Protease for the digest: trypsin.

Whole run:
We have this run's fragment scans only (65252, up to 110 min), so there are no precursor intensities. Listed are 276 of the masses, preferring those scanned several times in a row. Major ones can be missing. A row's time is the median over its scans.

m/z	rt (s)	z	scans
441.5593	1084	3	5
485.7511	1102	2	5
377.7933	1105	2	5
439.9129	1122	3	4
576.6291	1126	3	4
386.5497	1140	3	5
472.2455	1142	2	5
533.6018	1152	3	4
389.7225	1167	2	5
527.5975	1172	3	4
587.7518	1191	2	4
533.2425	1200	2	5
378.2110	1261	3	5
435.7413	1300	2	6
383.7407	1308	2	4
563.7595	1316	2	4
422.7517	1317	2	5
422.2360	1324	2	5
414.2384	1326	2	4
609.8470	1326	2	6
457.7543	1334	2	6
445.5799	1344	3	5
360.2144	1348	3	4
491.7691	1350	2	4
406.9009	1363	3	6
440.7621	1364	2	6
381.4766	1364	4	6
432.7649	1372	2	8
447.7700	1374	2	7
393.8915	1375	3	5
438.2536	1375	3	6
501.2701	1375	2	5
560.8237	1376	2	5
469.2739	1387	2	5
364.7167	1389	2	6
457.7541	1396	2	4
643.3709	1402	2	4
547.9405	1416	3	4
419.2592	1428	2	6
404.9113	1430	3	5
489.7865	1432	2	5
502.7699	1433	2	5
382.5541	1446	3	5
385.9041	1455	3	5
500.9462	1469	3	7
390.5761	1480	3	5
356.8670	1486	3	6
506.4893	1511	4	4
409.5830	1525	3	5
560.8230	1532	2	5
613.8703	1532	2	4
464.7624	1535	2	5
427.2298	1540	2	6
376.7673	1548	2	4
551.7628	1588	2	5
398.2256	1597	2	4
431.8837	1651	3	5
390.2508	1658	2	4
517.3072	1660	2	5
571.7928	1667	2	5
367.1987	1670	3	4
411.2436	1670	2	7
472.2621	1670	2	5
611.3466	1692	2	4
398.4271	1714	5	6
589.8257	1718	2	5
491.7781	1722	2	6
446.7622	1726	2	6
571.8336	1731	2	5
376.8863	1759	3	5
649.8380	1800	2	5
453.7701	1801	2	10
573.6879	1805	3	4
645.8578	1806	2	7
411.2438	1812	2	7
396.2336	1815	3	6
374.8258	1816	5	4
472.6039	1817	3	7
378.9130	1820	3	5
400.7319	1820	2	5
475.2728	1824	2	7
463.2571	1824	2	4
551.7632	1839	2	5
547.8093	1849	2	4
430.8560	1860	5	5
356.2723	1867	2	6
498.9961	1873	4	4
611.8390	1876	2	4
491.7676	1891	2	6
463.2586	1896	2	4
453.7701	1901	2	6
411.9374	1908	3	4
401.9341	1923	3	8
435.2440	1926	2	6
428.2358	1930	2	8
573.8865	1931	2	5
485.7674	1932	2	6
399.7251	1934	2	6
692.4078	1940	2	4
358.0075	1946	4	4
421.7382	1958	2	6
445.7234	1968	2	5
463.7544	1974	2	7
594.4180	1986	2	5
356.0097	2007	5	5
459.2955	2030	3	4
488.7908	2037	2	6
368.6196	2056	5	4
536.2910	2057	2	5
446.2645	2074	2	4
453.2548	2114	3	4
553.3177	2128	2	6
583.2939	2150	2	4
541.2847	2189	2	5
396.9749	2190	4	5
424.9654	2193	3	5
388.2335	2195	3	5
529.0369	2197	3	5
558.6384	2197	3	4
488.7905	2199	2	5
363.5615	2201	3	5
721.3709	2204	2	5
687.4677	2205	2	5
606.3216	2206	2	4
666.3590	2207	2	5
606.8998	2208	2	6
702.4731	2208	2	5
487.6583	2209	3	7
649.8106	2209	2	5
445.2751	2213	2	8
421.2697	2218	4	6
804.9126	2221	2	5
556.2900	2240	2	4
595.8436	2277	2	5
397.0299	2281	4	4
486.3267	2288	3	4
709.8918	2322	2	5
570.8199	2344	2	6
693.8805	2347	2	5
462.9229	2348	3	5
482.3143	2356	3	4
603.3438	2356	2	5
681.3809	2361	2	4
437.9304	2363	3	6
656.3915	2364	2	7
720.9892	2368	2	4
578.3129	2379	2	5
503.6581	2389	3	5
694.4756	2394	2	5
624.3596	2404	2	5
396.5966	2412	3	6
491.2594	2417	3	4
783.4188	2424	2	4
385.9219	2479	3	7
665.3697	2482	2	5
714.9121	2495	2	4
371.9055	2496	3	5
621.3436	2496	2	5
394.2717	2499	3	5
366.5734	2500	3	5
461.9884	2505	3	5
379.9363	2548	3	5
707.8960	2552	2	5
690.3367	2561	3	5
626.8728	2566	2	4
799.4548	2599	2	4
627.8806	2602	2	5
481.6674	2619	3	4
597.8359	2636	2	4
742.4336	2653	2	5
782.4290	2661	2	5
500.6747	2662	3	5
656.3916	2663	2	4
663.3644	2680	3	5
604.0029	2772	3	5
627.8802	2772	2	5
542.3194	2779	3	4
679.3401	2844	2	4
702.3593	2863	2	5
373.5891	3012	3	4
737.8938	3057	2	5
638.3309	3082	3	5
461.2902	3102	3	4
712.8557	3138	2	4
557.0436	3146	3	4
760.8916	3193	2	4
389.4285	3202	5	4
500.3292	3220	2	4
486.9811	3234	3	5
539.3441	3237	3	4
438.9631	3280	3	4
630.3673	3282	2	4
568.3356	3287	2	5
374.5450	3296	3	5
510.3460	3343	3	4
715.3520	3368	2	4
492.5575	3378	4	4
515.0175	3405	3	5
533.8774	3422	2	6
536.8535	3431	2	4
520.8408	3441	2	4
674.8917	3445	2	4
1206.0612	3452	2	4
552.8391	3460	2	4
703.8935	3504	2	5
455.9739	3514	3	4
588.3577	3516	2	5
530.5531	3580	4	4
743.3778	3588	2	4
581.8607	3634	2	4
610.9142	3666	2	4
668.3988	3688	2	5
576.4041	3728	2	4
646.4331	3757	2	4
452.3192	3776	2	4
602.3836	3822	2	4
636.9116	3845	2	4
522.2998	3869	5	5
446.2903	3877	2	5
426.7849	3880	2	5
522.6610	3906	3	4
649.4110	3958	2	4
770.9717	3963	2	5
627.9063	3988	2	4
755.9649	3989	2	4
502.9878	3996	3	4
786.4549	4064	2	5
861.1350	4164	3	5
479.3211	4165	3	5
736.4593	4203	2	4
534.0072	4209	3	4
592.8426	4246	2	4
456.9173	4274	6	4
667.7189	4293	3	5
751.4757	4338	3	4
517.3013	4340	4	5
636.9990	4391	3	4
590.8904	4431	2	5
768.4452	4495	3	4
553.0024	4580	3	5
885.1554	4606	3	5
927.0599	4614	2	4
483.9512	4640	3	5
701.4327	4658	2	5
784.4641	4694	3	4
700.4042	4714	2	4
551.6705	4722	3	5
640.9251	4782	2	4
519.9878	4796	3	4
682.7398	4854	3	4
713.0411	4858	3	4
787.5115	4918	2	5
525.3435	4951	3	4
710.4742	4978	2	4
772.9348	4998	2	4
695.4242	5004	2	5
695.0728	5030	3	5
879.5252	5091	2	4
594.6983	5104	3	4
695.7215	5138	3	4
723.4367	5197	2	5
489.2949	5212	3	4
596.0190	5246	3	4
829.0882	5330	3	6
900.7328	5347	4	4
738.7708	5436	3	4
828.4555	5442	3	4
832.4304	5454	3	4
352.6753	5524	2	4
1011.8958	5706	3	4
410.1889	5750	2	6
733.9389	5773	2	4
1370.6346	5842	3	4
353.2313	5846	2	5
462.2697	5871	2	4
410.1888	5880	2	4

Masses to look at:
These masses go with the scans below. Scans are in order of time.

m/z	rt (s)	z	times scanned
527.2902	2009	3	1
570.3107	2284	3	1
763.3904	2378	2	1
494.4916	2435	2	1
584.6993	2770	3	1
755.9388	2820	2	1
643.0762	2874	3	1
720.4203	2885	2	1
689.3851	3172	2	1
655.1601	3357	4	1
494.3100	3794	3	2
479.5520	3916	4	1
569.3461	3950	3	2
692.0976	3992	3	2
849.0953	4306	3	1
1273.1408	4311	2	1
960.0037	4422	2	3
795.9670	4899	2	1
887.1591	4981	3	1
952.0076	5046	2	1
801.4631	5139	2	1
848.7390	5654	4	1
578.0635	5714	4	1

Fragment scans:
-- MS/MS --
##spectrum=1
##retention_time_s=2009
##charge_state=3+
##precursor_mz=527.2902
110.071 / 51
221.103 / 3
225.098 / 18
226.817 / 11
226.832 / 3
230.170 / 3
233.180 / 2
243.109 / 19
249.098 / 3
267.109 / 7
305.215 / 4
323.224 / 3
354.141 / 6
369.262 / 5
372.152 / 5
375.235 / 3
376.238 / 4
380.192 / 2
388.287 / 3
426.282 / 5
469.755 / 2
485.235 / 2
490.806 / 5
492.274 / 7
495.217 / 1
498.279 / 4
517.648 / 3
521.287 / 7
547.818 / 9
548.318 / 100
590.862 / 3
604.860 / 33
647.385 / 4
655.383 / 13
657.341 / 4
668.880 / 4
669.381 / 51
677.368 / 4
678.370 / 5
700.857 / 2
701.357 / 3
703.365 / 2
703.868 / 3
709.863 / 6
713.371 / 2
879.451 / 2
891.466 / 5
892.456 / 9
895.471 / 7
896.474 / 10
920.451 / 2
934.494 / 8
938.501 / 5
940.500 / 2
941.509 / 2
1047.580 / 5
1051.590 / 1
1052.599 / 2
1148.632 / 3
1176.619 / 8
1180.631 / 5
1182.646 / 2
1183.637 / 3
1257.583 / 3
Peaks accounted for:
y2	243.109
y3	372.152
y4	485.235
b1^2	369.262
b2^2	426.282
b3^2	490.806
b4^2	548.318
b5^2	604.860
b6^2	669.381
y2-H2O	225.098
y3-H2O	354.141
precursor-H2O^3	521.287
internal EH-H2O	249.098
internal EH	267.109
internal IEH	380.192
internal DIEH	495.217
Imm-H	110.071
cleaved tag	305.215
Best match: (tmtpro)-K(tmtpro)NEDIEHS (confidence 0.99)

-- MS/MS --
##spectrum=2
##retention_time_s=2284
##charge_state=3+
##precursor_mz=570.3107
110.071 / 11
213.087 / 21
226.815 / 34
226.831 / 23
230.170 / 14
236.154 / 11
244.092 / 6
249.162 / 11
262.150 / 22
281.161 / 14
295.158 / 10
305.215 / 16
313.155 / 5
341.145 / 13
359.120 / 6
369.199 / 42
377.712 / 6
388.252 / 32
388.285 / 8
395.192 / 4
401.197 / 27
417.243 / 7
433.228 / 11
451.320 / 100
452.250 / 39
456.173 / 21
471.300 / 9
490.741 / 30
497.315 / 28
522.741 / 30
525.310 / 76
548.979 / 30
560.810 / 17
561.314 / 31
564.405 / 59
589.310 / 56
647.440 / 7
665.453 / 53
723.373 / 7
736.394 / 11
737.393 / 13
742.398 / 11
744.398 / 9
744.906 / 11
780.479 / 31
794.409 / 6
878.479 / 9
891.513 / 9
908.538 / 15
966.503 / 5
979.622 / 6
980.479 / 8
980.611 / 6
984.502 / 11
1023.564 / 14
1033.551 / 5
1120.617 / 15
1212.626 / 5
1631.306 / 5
Peaks accounted for:
y1	451.320
y2	564.405
y3	665.453
y4	780.479
y5	908.538
y6	1023.564
y7	1120.617
y7^2	560.810
b1	452.250
b2	589.310
b2^2	295.158
b4^2	401.197
b6^2	522.741
y3-H2O	647.440
y5-NH3	891.513
b2-CH4SO	525.310
b4-CH4SO	737.393
b6-CH4SO	980.479
a2	561.314
precursor-CH4SO^3	548.979
internal PD	213.087
internal DQ	244.092
internal PDQ	341.145
internal DQD	359.120
internal PDQD	456.173
Imm-H	110.071
cleaved tag	305.215
Best match: (tmtpro)-M(ox)HPDQDTLK(tmtpro) (confidence 0.99)

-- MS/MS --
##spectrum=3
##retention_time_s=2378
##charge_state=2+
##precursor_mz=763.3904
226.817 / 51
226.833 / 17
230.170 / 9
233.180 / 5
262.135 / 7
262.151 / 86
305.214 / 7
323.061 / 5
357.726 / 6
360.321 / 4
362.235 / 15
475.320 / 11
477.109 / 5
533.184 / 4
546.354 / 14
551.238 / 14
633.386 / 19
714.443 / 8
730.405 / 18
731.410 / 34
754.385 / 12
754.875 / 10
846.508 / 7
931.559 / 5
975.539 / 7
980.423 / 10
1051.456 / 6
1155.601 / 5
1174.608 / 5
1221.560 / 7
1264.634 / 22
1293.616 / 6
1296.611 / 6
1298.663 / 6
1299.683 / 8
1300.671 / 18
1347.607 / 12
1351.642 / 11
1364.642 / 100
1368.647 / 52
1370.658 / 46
Peaks accounted for:
y2	262.151
y5	551.238
y9	980.423
y10	1051.456
b1	362.235
b2	475.320
b3	546.354
b4	633.386
b6	846.508
b7	975.539
b10	1264.634
b11	1351.642
b5-H2O	714.443
precursor-H2O^2	754.385
precursor-NH3^2	754.875
cleaved tag	305.214
Best match: (tmtpro)-GLASVNESSDSR (confidence 0.99)

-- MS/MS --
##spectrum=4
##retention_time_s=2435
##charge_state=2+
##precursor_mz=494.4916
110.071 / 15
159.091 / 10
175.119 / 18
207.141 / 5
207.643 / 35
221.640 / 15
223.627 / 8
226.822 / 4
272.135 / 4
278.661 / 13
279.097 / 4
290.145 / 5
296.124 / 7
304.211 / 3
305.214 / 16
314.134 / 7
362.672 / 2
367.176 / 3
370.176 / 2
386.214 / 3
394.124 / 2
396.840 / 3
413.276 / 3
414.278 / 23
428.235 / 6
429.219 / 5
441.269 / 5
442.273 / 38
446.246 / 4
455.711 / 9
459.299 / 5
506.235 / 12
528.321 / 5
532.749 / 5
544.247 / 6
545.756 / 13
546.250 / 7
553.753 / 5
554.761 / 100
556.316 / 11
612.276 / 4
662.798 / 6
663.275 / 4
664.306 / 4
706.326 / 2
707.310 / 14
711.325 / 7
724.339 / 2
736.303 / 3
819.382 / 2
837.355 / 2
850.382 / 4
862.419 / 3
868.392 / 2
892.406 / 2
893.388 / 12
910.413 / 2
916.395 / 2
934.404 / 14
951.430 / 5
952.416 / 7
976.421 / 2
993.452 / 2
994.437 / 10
Peaks accounted for: no assignments
Best match: unidentified

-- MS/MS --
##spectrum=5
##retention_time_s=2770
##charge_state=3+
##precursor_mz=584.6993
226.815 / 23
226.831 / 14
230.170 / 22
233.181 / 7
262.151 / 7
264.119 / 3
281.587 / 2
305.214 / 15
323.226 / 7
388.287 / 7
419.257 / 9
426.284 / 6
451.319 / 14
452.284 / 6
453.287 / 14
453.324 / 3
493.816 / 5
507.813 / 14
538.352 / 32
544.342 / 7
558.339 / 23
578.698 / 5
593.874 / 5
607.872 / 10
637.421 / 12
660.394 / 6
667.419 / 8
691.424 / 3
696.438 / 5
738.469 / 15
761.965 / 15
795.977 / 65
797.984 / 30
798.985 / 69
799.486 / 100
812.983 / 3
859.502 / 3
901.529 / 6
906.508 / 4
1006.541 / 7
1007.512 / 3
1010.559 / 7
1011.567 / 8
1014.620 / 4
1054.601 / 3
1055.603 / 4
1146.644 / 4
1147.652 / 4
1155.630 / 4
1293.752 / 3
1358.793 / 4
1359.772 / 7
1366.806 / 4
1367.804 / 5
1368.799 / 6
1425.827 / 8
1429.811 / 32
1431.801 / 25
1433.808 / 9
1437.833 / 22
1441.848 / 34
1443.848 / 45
Peaks accounted for:
y1	451.319
y2	538.352
y3	637.421
y4	738.469
y5	901.529
y6^2	667.419
b1	419.257
b2^2	426.284
b3	1014.620
b3^2	507.813
b4^2	558.339
b5^2	607.872
precursor-H2O^3	578.698
cleaved tag	305.214
Best match: (tmtpro)-NK(tmtpro)YTVSK(tmtpro) (confidence 0.99)

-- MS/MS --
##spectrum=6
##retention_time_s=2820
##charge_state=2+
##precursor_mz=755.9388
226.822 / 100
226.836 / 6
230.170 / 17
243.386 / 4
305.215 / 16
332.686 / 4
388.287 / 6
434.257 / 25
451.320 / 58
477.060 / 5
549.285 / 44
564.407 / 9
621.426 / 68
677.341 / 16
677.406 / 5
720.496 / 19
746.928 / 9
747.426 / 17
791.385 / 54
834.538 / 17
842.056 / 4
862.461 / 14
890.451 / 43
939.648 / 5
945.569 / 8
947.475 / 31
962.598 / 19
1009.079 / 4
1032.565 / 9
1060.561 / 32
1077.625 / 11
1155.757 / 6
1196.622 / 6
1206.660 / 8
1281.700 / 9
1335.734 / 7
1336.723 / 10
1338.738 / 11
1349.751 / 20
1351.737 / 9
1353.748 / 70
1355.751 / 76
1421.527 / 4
Peaks accounted for:
y1	451.320
y2	564.407
y3	621.426
y4	720.496
y5	834.538
y6	962.598
y7	1077.625
b1	434.257
b2	549.285
b3	677.341
b4	791.385
b5	890.451
b6	947.475
b7	1060.561
y6-NH3	945.569
a5	862.461
a7	1032.565
precursor-H2O^2	746.928
precursor-NH3^2	747.426
cleaved tag	305.215
Best match: (tmtpro)-EDQNVGIK(tmtpro) (confidence 0.99)

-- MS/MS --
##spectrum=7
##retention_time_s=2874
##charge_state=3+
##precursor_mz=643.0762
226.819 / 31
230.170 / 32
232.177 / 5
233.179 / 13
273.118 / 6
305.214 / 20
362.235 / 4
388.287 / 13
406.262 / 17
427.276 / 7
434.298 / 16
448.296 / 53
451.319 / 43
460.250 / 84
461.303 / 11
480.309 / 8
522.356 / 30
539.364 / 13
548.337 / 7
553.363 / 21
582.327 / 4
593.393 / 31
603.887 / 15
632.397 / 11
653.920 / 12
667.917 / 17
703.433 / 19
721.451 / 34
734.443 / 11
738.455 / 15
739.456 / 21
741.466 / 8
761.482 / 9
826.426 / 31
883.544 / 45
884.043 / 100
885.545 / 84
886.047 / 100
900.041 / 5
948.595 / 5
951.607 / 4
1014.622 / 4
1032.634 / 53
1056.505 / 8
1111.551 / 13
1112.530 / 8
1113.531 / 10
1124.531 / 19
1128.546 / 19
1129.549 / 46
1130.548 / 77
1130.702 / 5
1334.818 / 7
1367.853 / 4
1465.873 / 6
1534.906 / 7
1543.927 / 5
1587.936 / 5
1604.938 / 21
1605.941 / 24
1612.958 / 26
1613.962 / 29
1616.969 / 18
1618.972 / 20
Peaks accounted for:
y1	451.319
y2	522.356
y3	593.393
y5	721.451
y8	1032.634
y10^2	761.482
b1	406.262
b3^2	448.296
b5^2	553.363
b6^2	603.887
b7^2	632.397
b8	1334.818
b8^2	667.917
b9^2	703.433
y8-H2O	1014.622
cleaved tag	305.214
Best match: (tmtpro)-TGK(tmtpro)PLTGAAAK(tmtpro) (confidence 0.99)
Probable second peptide in the scan: (tmtpro)-GVSYDGLDR [z=2] - y4 460.250, b2 461.303, b3 548.337, b5 826.426, b8 1111.551

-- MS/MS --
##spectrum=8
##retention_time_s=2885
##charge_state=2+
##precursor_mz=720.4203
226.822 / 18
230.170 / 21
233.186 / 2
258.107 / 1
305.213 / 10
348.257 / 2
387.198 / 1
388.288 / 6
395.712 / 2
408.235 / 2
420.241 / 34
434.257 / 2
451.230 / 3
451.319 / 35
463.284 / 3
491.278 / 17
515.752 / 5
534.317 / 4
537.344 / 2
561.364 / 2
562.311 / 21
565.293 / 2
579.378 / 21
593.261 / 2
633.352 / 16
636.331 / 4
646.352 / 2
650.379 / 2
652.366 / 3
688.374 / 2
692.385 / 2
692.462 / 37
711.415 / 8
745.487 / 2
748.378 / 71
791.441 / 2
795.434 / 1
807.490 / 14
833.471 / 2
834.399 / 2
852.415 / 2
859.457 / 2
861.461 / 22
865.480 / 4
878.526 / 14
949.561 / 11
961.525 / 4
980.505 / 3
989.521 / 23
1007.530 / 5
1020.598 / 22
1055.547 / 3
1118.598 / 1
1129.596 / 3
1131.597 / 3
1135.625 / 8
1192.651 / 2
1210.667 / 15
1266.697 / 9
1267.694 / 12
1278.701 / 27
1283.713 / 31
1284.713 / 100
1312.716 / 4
Peaks accounted for:
y1	451.319
y2	579.378
y3	692.462
y4	807.490
y5	878.526
y6	949.561
y7	1020.598
b1	420.241
b2	491.278
b3	562.311
b4	633.352
b5	748.378
b6	861.461
b7	989.521
y2-H2O	561.364
a2	463.284
a3	534.317
a6	833.471
a7	961.525
precursor-H2O^2	711.415
internal AAD	258.107
cleaved tag	305.213
Best match: (tmtpro)-DAAADLQK(tmtpro) (confidence 0.99)

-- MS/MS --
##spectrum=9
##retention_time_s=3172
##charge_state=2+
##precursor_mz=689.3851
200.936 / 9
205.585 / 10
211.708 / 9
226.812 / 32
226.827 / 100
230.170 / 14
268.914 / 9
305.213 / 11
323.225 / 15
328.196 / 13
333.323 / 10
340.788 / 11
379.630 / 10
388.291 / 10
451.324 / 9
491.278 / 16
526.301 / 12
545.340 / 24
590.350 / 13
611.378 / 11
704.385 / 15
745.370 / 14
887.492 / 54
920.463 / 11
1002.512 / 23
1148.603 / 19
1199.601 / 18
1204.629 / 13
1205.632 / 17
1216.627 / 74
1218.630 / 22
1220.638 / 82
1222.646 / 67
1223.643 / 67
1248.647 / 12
Peaks accounted for:
y5	545.340
y8	887.492
y9	1002.512
b2	491.278
b3	590.350
b4	704.385
b6	920.463
y3-NH3	328.196
cleaved tag	305.213
Best match: (tmtpro)-ADVNESLIGR (confidence 0.99)

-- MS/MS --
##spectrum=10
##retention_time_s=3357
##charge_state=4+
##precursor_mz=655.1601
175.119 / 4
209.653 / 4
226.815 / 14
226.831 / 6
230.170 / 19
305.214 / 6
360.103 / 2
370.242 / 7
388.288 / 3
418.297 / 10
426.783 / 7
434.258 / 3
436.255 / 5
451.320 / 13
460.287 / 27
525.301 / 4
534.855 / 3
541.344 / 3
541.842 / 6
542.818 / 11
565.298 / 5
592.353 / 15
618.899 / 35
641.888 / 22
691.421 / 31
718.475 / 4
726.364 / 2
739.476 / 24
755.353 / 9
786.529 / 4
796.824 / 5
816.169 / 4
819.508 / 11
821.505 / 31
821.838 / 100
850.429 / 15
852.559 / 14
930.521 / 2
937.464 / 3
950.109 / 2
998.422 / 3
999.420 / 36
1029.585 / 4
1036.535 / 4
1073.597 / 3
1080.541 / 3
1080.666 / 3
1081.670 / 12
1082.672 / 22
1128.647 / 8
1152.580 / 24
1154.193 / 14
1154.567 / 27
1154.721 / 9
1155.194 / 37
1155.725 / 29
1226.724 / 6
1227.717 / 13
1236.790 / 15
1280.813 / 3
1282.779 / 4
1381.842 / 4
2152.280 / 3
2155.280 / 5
Peaks accounted for:
y1	451.320
y4^2	534.855
y6	1236.790
y6^2	618.899
b1	436.255
b2	565.298
b4^2	542.818
b5^2	592.353
b6	1282.779
b6^2	641.888
b7	1381.842
b7^2	691.421
internal SK(tmtpro)VV	718.475
cleaved tag	305.214
Best match: (tmtpro)-MESK(tmtpro)VVVPAQGK(tmtpro)K(tmtpro) (confidence 0.99)
Probable second peptide in the scan: (tmtpro)-EAVMDSVVR [z=2] - y1 175.119, y4 460.287, b5 850.429, b6 937.464, b7 1036.535

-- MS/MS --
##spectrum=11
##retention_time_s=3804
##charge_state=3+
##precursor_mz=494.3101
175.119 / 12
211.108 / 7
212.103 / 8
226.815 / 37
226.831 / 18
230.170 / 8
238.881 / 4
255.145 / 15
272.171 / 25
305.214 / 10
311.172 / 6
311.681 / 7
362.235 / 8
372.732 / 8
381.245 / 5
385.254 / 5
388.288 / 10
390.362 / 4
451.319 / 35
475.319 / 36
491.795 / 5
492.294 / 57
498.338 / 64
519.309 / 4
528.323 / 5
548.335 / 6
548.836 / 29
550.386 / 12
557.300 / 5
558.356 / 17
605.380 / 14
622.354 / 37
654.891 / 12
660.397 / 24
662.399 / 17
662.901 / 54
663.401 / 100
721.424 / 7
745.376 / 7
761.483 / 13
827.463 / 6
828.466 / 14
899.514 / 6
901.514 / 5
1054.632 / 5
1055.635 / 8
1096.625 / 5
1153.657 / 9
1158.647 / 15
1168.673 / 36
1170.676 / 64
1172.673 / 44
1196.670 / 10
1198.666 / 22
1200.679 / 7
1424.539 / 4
Peaks accounted for:
y1	175.119
y2	272.171
y3	385.254
y4	498.338
b3^2	492.294
b4^2	548.836
b5^2	605.380
y2-NH3	255.145
cleaved tag	305.214
Best match: (tmtpro)-MK(tmtpro)DLIPR (confidence 0.90)

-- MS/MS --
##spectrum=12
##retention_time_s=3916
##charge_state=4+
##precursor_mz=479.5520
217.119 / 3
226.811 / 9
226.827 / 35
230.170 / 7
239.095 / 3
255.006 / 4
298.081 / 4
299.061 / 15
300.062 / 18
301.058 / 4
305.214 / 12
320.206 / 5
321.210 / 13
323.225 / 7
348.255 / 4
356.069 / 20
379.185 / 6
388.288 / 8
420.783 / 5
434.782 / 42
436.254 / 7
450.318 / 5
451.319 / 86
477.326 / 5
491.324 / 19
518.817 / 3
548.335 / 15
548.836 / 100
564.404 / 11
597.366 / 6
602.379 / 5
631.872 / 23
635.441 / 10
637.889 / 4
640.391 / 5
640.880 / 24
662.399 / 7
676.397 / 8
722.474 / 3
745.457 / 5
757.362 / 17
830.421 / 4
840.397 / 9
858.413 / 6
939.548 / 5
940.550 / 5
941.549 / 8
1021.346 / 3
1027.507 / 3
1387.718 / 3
Peaks accounted for:
y1	451.319
y2	564.404
y3	635.441
y4	722.474
b1	436.254
b2^2	434.782
b3^2	491.324
b4^2	548.836
b5^2	597.366
b6^2	640.880
b7^2	676.397
b6-H2O^2	631.872
cleaved tag	305.214
Best match: (tmtpro)-MK(tmtpro)IDPSAIK(tmtpro) (confidence 0.99)

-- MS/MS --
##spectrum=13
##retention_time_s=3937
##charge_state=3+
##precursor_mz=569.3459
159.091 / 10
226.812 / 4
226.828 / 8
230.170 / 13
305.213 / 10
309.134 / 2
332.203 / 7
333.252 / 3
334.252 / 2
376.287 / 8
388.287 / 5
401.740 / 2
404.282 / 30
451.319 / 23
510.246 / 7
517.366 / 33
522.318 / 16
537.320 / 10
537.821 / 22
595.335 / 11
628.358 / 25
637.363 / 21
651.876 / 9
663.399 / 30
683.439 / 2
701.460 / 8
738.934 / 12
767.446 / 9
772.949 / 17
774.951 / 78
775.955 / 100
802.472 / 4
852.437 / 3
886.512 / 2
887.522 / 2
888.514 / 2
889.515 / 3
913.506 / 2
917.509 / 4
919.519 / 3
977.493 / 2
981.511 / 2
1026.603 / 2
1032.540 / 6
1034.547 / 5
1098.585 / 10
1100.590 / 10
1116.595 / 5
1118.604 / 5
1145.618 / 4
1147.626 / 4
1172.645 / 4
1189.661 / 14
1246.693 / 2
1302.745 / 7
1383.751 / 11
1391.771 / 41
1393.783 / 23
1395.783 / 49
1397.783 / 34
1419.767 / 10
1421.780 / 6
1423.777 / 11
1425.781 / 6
Peaks accounted for:
y1	451.319
y3	663.399
y3^2	332.203
y7	1189.661
y7^2	595.335
y8	1302.745
y8^2	651.876
b1	404.282
b2	517.366
b5	887.522
b6^2	522.318
b8^2	628.358
y4-NH3	802.472
y4-NH3^2	401.740
y7-NH3	1172.645
b4-H2O	683.439
b6-NH3	1026.603
a1	376.287
Imm-W	159.091
cleaved tag	305.213
Best match: (tmtpro)-VLPSWRPDK(tmtpro) (confidence 0.99)

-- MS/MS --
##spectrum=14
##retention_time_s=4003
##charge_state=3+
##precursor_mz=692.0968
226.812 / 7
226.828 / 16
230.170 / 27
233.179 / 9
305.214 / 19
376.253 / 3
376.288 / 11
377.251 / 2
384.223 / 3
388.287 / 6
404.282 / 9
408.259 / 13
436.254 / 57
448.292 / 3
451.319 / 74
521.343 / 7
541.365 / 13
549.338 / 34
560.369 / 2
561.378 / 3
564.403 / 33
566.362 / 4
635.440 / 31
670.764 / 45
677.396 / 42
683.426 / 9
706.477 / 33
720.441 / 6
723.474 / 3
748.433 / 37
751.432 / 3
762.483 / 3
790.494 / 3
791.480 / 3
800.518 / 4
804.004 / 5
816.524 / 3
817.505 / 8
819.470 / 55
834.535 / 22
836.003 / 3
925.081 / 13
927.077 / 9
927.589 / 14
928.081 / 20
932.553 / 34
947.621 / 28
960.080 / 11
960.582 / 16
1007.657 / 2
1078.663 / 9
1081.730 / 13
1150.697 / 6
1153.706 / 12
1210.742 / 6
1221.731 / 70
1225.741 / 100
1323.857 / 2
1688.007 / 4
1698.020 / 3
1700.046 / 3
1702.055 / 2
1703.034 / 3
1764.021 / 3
Peaks accounted for:
y1	451.319
y4	1081.730
y4^2	541.365
y6	1323.857
y8^2	762.483
y9^2	836.003
b1	404.282
b4	751.432
y9-CH4SO^2	804.004
b5-CH4SO	800.518
a1	376.288
precursor-CH4SO^3	670.764
cleaved tag	305.214
Best match: (tmtpro)-VM(ox)SLLEPTK(tmtpro)K(tmtpro) (confidence 0.90)
Probable second peptide in the scan: (tmtpro)-MLQAAIK(tmtpro) [z=2] - b2 549.338, y2 564.403, y3 635.440, b3 677.396, y4 706.477, b4 748.433, b5 819.470, y5 834.535, b6 932.553, y6 947.621

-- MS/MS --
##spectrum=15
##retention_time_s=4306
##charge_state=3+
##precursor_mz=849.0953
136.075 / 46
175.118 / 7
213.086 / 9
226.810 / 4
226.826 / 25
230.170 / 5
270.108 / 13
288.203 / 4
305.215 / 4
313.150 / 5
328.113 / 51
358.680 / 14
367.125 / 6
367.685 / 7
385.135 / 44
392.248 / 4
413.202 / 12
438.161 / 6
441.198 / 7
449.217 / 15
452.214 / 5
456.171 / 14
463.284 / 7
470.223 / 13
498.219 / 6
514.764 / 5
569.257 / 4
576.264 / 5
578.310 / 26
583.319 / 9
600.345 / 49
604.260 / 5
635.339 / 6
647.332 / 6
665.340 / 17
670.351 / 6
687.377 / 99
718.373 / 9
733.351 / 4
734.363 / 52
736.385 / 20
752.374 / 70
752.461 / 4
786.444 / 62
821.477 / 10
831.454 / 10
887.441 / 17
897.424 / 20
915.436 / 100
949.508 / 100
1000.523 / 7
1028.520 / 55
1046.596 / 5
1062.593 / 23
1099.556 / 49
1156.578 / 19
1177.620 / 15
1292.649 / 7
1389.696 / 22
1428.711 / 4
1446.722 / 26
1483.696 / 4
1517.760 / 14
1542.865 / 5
Peaks accounted for:
y1	175.118
y2	288.203
y5	600.345
y6	687.377
y7	786.444
y8	949.508
y9	1062.593
y10	1177.620
y11	1292.649
y12	1389.696
y13	1446.722
y14	1517.760
b1	392.248
b2	463.284
b3	578.310
b4	665.340
b5	752.374
b6	915.436
b7	1028.520
b8	1099.556
b9	1156.578
b12	1483.696
y5-NH3	583.319
y6-NH3	670.351
y13-H2O	1428.711
b4-H2O	647.332
b5-H2O	734.363
b6-H2O	897.424
a6	887.441
a7	1000.523
internal PD	213.086
internal GPD	270.108
internal PSQ	313.150
internal PDD	328.113
internal GPDD	385.135
internal PDDI	441.198
internal PDDIY	604.260
Imm-Y	136.075
cleaved tag	305.215
Best match: (tmtpro)-SADSSYLAGPDDIYVSPSQIR (confidence 0.99)

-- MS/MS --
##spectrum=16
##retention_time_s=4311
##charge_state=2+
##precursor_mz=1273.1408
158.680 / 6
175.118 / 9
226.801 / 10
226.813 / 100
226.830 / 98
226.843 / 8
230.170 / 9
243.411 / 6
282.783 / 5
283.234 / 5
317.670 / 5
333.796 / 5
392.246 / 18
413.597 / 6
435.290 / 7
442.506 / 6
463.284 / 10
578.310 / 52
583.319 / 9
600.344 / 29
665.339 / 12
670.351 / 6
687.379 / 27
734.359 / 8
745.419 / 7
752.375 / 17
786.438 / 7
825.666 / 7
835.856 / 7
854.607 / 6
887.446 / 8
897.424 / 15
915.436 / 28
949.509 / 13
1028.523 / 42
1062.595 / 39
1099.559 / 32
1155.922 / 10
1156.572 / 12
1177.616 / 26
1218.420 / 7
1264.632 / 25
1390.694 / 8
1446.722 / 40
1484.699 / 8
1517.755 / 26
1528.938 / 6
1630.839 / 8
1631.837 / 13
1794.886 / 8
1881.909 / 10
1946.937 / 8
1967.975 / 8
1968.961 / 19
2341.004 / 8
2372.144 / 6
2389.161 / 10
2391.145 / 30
The same neutral mass as scan 15, in a different charge state and at about the same time. Recurring here: scan 15's y5, y6, y7, y8, y9, y10, y13 and y14.
Peaks accounted for:
y1	175.118
y5	600.344
y6	687.379
y7	786.438
y8	949.509
y9	1062.595
y10	1177.616
y13	1446.722
y14	1517.755
y15	1630.839
y18	1967.975
b1	392.246
b2	463.284
b3	578.310
b4	665.339
b5	752.375
b6	915.436
b7	1028.523
b8	1099.559
b9	1156.572
y5-NH3	583.319
y6-NH3	670.351
b5-H2O	734.359
b6-H2O	897.424
a2	435.290
a6	887.446
precursor-NH3^2	1264.632
y15 iso1	1631.837
Best match: (tmtpro)-SADSSYLAGPDDIYVSPSQIR (confidence 0.99)

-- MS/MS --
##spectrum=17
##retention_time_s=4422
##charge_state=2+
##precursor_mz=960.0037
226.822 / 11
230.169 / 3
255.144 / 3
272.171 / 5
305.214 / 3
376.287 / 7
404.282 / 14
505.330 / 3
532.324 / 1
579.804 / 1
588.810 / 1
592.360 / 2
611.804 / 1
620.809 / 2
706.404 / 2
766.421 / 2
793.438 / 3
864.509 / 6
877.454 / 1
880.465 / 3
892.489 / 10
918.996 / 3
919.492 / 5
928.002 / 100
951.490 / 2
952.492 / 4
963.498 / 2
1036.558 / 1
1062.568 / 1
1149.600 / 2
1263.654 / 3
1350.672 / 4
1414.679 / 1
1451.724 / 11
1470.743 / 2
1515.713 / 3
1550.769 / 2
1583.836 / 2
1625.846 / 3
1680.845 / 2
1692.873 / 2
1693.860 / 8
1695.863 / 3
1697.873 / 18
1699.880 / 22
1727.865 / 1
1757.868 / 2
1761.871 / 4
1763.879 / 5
Peaks accounted for:
y2	272.171
y4	532.324
y6	766.421
y7	880.465
y12	1414.679
y13	1515.713
b1	404.282
b2	505.330
b3	592.360
b4	706.404
b5	793.438
b6	892.489
y2-NH3	255.144
y8-CH4SO	963.498
y9-CH4SO	1062.568
y10-CH4SO	1149.600
y12-CH4SO	1350.672
y13-CH4SO	1451.724
b11-CH4SO	1470.743
b12-CH4SO	1583.836
b13-NH3	1727.865
a1	376.287
a6	864.509
precursor-CH4SO^2	928.002
precursor-NH3^2	951.490
cleaved tag	305.214
Best match: (tmtpro)-VTSNSVM(ox)NSFFIPR (confidence 0.99)

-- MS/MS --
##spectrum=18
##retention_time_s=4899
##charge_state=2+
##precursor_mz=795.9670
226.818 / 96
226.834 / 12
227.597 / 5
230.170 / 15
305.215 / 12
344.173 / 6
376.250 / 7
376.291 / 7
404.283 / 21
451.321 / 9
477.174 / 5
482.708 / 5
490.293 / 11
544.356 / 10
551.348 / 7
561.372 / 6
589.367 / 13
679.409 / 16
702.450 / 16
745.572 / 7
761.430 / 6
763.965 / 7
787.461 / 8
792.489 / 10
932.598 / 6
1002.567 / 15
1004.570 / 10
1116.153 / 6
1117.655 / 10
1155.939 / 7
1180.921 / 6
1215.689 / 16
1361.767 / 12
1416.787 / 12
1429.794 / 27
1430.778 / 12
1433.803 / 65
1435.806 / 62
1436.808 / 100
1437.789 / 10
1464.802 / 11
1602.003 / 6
Peaks accounted for:
y6	761.430
y8	1002.567
y10	1215.689
b1	376.250
b2	490.293
b3	589.367
b4	702.450
b7	1004.570
b8	1117.655
y2-NH3	344.173
a3	561.372
precursor-NH3^2	787.461
cleaved tag	305.215
Best match: (tmtpro)-ANVLQSSILWR (confidence 0.99)

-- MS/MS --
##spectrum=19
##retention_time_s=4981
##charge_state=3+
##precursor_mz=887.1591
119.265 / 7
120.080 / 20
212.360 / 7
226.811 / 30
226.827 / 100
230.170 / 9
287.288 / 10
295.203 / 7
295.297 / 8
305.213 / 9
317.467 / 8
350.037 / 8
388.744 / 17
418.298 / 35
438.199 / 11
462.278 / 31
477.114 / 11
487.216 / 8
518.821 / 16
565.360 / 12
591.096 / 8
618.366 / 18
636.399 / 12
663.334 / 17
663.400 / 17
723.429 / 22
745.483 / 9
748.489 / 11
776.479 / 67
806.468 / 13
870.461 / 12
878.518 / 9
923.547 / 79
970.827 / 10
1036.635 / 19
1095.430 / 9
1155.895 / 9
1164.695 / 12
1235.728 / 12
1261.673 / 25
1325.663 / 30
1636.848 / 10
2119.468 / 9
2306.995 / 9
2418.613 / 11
Peaks accounted for:
y2	565.360
y3	636.399
y4	723.429
y5	870.461
y10	1325.663
y10^2	663.334
b1	418.298
b4	663.400
b5	776.479
b6	923.547
b7	1036.635
b8	1164.695
b9	1235.728
y5-CH4SO	806.468
y10-CH4SO	1261.673
a5	748.489
Imm-F	120.080
cleaved tag	305.213
Best match: (tmtpro)-LTSGLFIQAVPDGSVM(ox)SANK(tmtpro) (confidence 0.99)

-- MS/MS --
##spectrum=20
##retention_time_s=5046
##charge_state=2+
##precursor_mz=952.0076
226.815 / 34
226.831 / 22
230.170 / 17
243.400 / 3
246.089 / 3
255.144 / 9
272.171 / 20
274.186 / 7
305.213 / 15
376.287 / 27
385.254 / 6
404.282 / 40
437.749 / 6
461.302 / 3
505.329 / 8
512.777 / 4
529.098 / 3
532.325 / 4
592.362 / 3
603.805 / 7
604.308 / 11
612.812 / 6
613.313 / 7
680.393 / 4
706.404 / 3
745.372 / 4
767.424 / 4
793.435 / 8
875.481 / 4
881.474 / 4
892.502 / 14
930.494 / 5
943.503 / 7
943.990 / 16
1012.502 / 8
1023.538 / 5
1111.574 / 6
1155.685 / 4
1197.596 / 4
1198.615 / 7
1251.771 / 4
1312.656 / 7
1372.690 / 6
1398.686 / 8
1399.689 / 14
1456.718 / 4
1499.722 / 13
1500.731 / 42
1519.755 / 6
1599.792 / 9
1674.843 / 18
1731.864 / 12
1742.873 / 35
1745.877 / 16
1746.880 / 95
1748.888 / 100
Against scan 17, this peptide measures about 15.99 Da lighter. The peaks in common include scan 17's b1, b2, b3, b4, b5, b6, y2 and y4. Moved by the same mass: scan 17's y12 to 1398.686, y13 to 1499.722.
Peaks accounted for:
y2	272.171
y3	385.254
y4	532.325
y10	1197.596
y12	1398.686
y13	1499.722
b1	404.282
b2	505.329
b3	592.362
b4	706.404
b5	793.435
b6	892.502
b7	1023.538
y2-NH3	255.144
b6-NH3	875.481
b11-H2O	1500.731
a1	376.287
precursor-NH3^2	943.503
cleaved tag	305.213
Best match: (tmtpro)-VTSNSVMNSFFIPR (confidence 0.99)

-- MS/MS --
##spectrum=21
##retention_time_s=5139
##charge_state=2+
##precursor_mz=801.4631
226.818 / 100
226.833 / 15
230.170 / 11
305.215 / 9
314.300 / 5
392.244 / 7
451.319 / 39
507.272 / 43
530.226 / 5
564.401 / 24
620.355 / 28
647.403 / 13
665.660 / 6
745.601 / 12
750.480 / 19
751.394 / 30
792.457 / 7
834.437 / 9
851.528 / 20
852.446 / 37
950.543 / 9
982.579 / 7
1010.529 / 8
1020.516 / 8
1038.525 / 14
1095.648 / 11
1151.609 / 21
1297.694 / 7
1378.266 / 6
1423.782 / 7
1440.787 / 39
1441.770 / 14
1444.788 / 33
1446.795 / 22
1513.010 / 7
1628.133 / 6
Peaks accounted for:
y1	451.319
y2	564.401
y3	750.480
y4	851.528
y5	982.579
y6	1095.648
b1	392.244
b2	507.272
b3	620.355
b4	751.394
b5	852.446
b6	1038.525
b7	1151.609
b5-H2O	834.437
b6-H2O	1020.516
a6	1010.529
precursor-H2O^2	792.457
cleaved tag	305.215
Best match: (tmtpro)-SDLMTWLK(tmtpro) (confidence 0.99)

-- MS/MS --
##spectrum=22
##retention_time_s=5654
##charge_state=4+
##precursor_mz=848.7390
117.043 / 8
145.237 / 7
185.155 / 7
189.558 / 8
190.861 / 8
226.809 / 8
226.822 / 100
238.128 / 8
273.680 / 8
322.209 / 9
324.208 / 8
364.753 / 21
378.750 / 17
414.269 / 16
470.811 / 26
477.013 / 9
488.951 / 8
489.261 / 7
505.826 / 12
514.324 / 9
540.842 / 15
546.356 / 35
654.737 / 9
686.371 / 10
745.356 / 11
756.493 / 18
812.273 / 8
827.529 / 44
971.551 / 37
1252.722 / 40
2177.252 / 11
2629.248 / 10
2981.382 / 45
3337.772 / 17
Peaks accounted for:
y9	971.551
y12	1252.722
b2	546.356
b4	756.493
b5	827.529
Best match: (tmtpro)-IQPIAISASGALPDTLSSLPALPSLEGLTVR (confidence 0.60); or something else (confidence 0.40)

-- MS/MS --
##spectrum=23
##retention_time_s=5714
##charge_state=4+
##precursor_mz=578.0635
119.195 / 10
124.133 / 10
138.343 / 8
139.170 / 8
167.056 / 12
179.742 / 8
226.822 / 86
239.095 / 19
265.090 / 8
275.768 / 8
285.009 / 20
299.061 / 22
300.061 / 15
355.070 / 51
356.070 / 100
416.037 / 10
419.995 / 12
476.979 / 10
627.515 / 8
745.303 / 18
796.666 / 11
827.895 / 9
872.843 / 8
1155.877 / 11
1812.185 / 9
Peaks accounted for: no assignments
Best match: none found

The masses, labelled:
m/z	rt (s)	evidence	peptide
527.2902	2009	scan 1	(tmtpro)-K(tmtpro)NEDIEHS
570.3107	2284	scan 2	(tmtpro)-M(ox)HPDQDTLK(tmtpro)
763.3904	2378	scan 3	(tmtpro)-GLASVNESSDSR
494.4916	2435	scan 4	no label
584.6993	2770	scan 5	(tmtpro)-NK(tmtpro)YTVSK(tmtpro)
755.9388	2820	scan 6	(tmtpro)-EDQNVGIK(tmtpro)
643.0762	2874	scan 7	(tmtpro)-TGK(tmtpro)PLTGAAAK(tmtpro)
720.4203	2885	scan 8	(tmtpro)-DAAADLQK(tmtpro)
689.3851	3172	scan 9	(tmtpro)-ADVNESLIGR
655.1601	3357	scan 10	(tmtpro)-MESK(tmtpro)VVVPAQGK(tmtpro)K(tmtpro)
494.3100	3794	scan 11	(tmtpro)-MK(tmtpro)DLIPR
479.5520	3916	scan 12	(tmtpro)-MK(tmtpro)IDPSAIK(tmtpro)
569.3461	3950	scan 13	(tmtpro)-VLPSWRPDK(tmtpro)
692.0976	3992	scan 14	(tmtpro)-VM(ox)SLLEPTK(tmtpro)K(tmtpro)
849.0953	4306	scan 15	(tmtpro)-SADSSYLAGPDDIYVSPSQIR
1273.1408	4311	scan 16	(tmtpro)-SADSSYLAGPDDIYVSPSQIR
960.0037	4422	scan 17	(tmtpro)-VTSNSVM(ox)NSFFIPR
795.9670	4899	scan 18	(tmtpro)-ANVLQSSILWR
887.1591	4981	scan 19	(tmtpro)-LTSGLFIQAVPDGSVM(ox)SANK(tmtpro)
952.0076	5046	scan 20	(tmtpro)-VTSNSVMNSFFIPR
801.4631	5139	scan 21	(tmtpro)-SDLMTWLK(tmtpro)
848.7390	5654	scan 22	(tmtpro)-IQPIAISASGALPDTLSSLPALPSLEGLTVR (uncertain)
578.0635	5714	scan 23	no label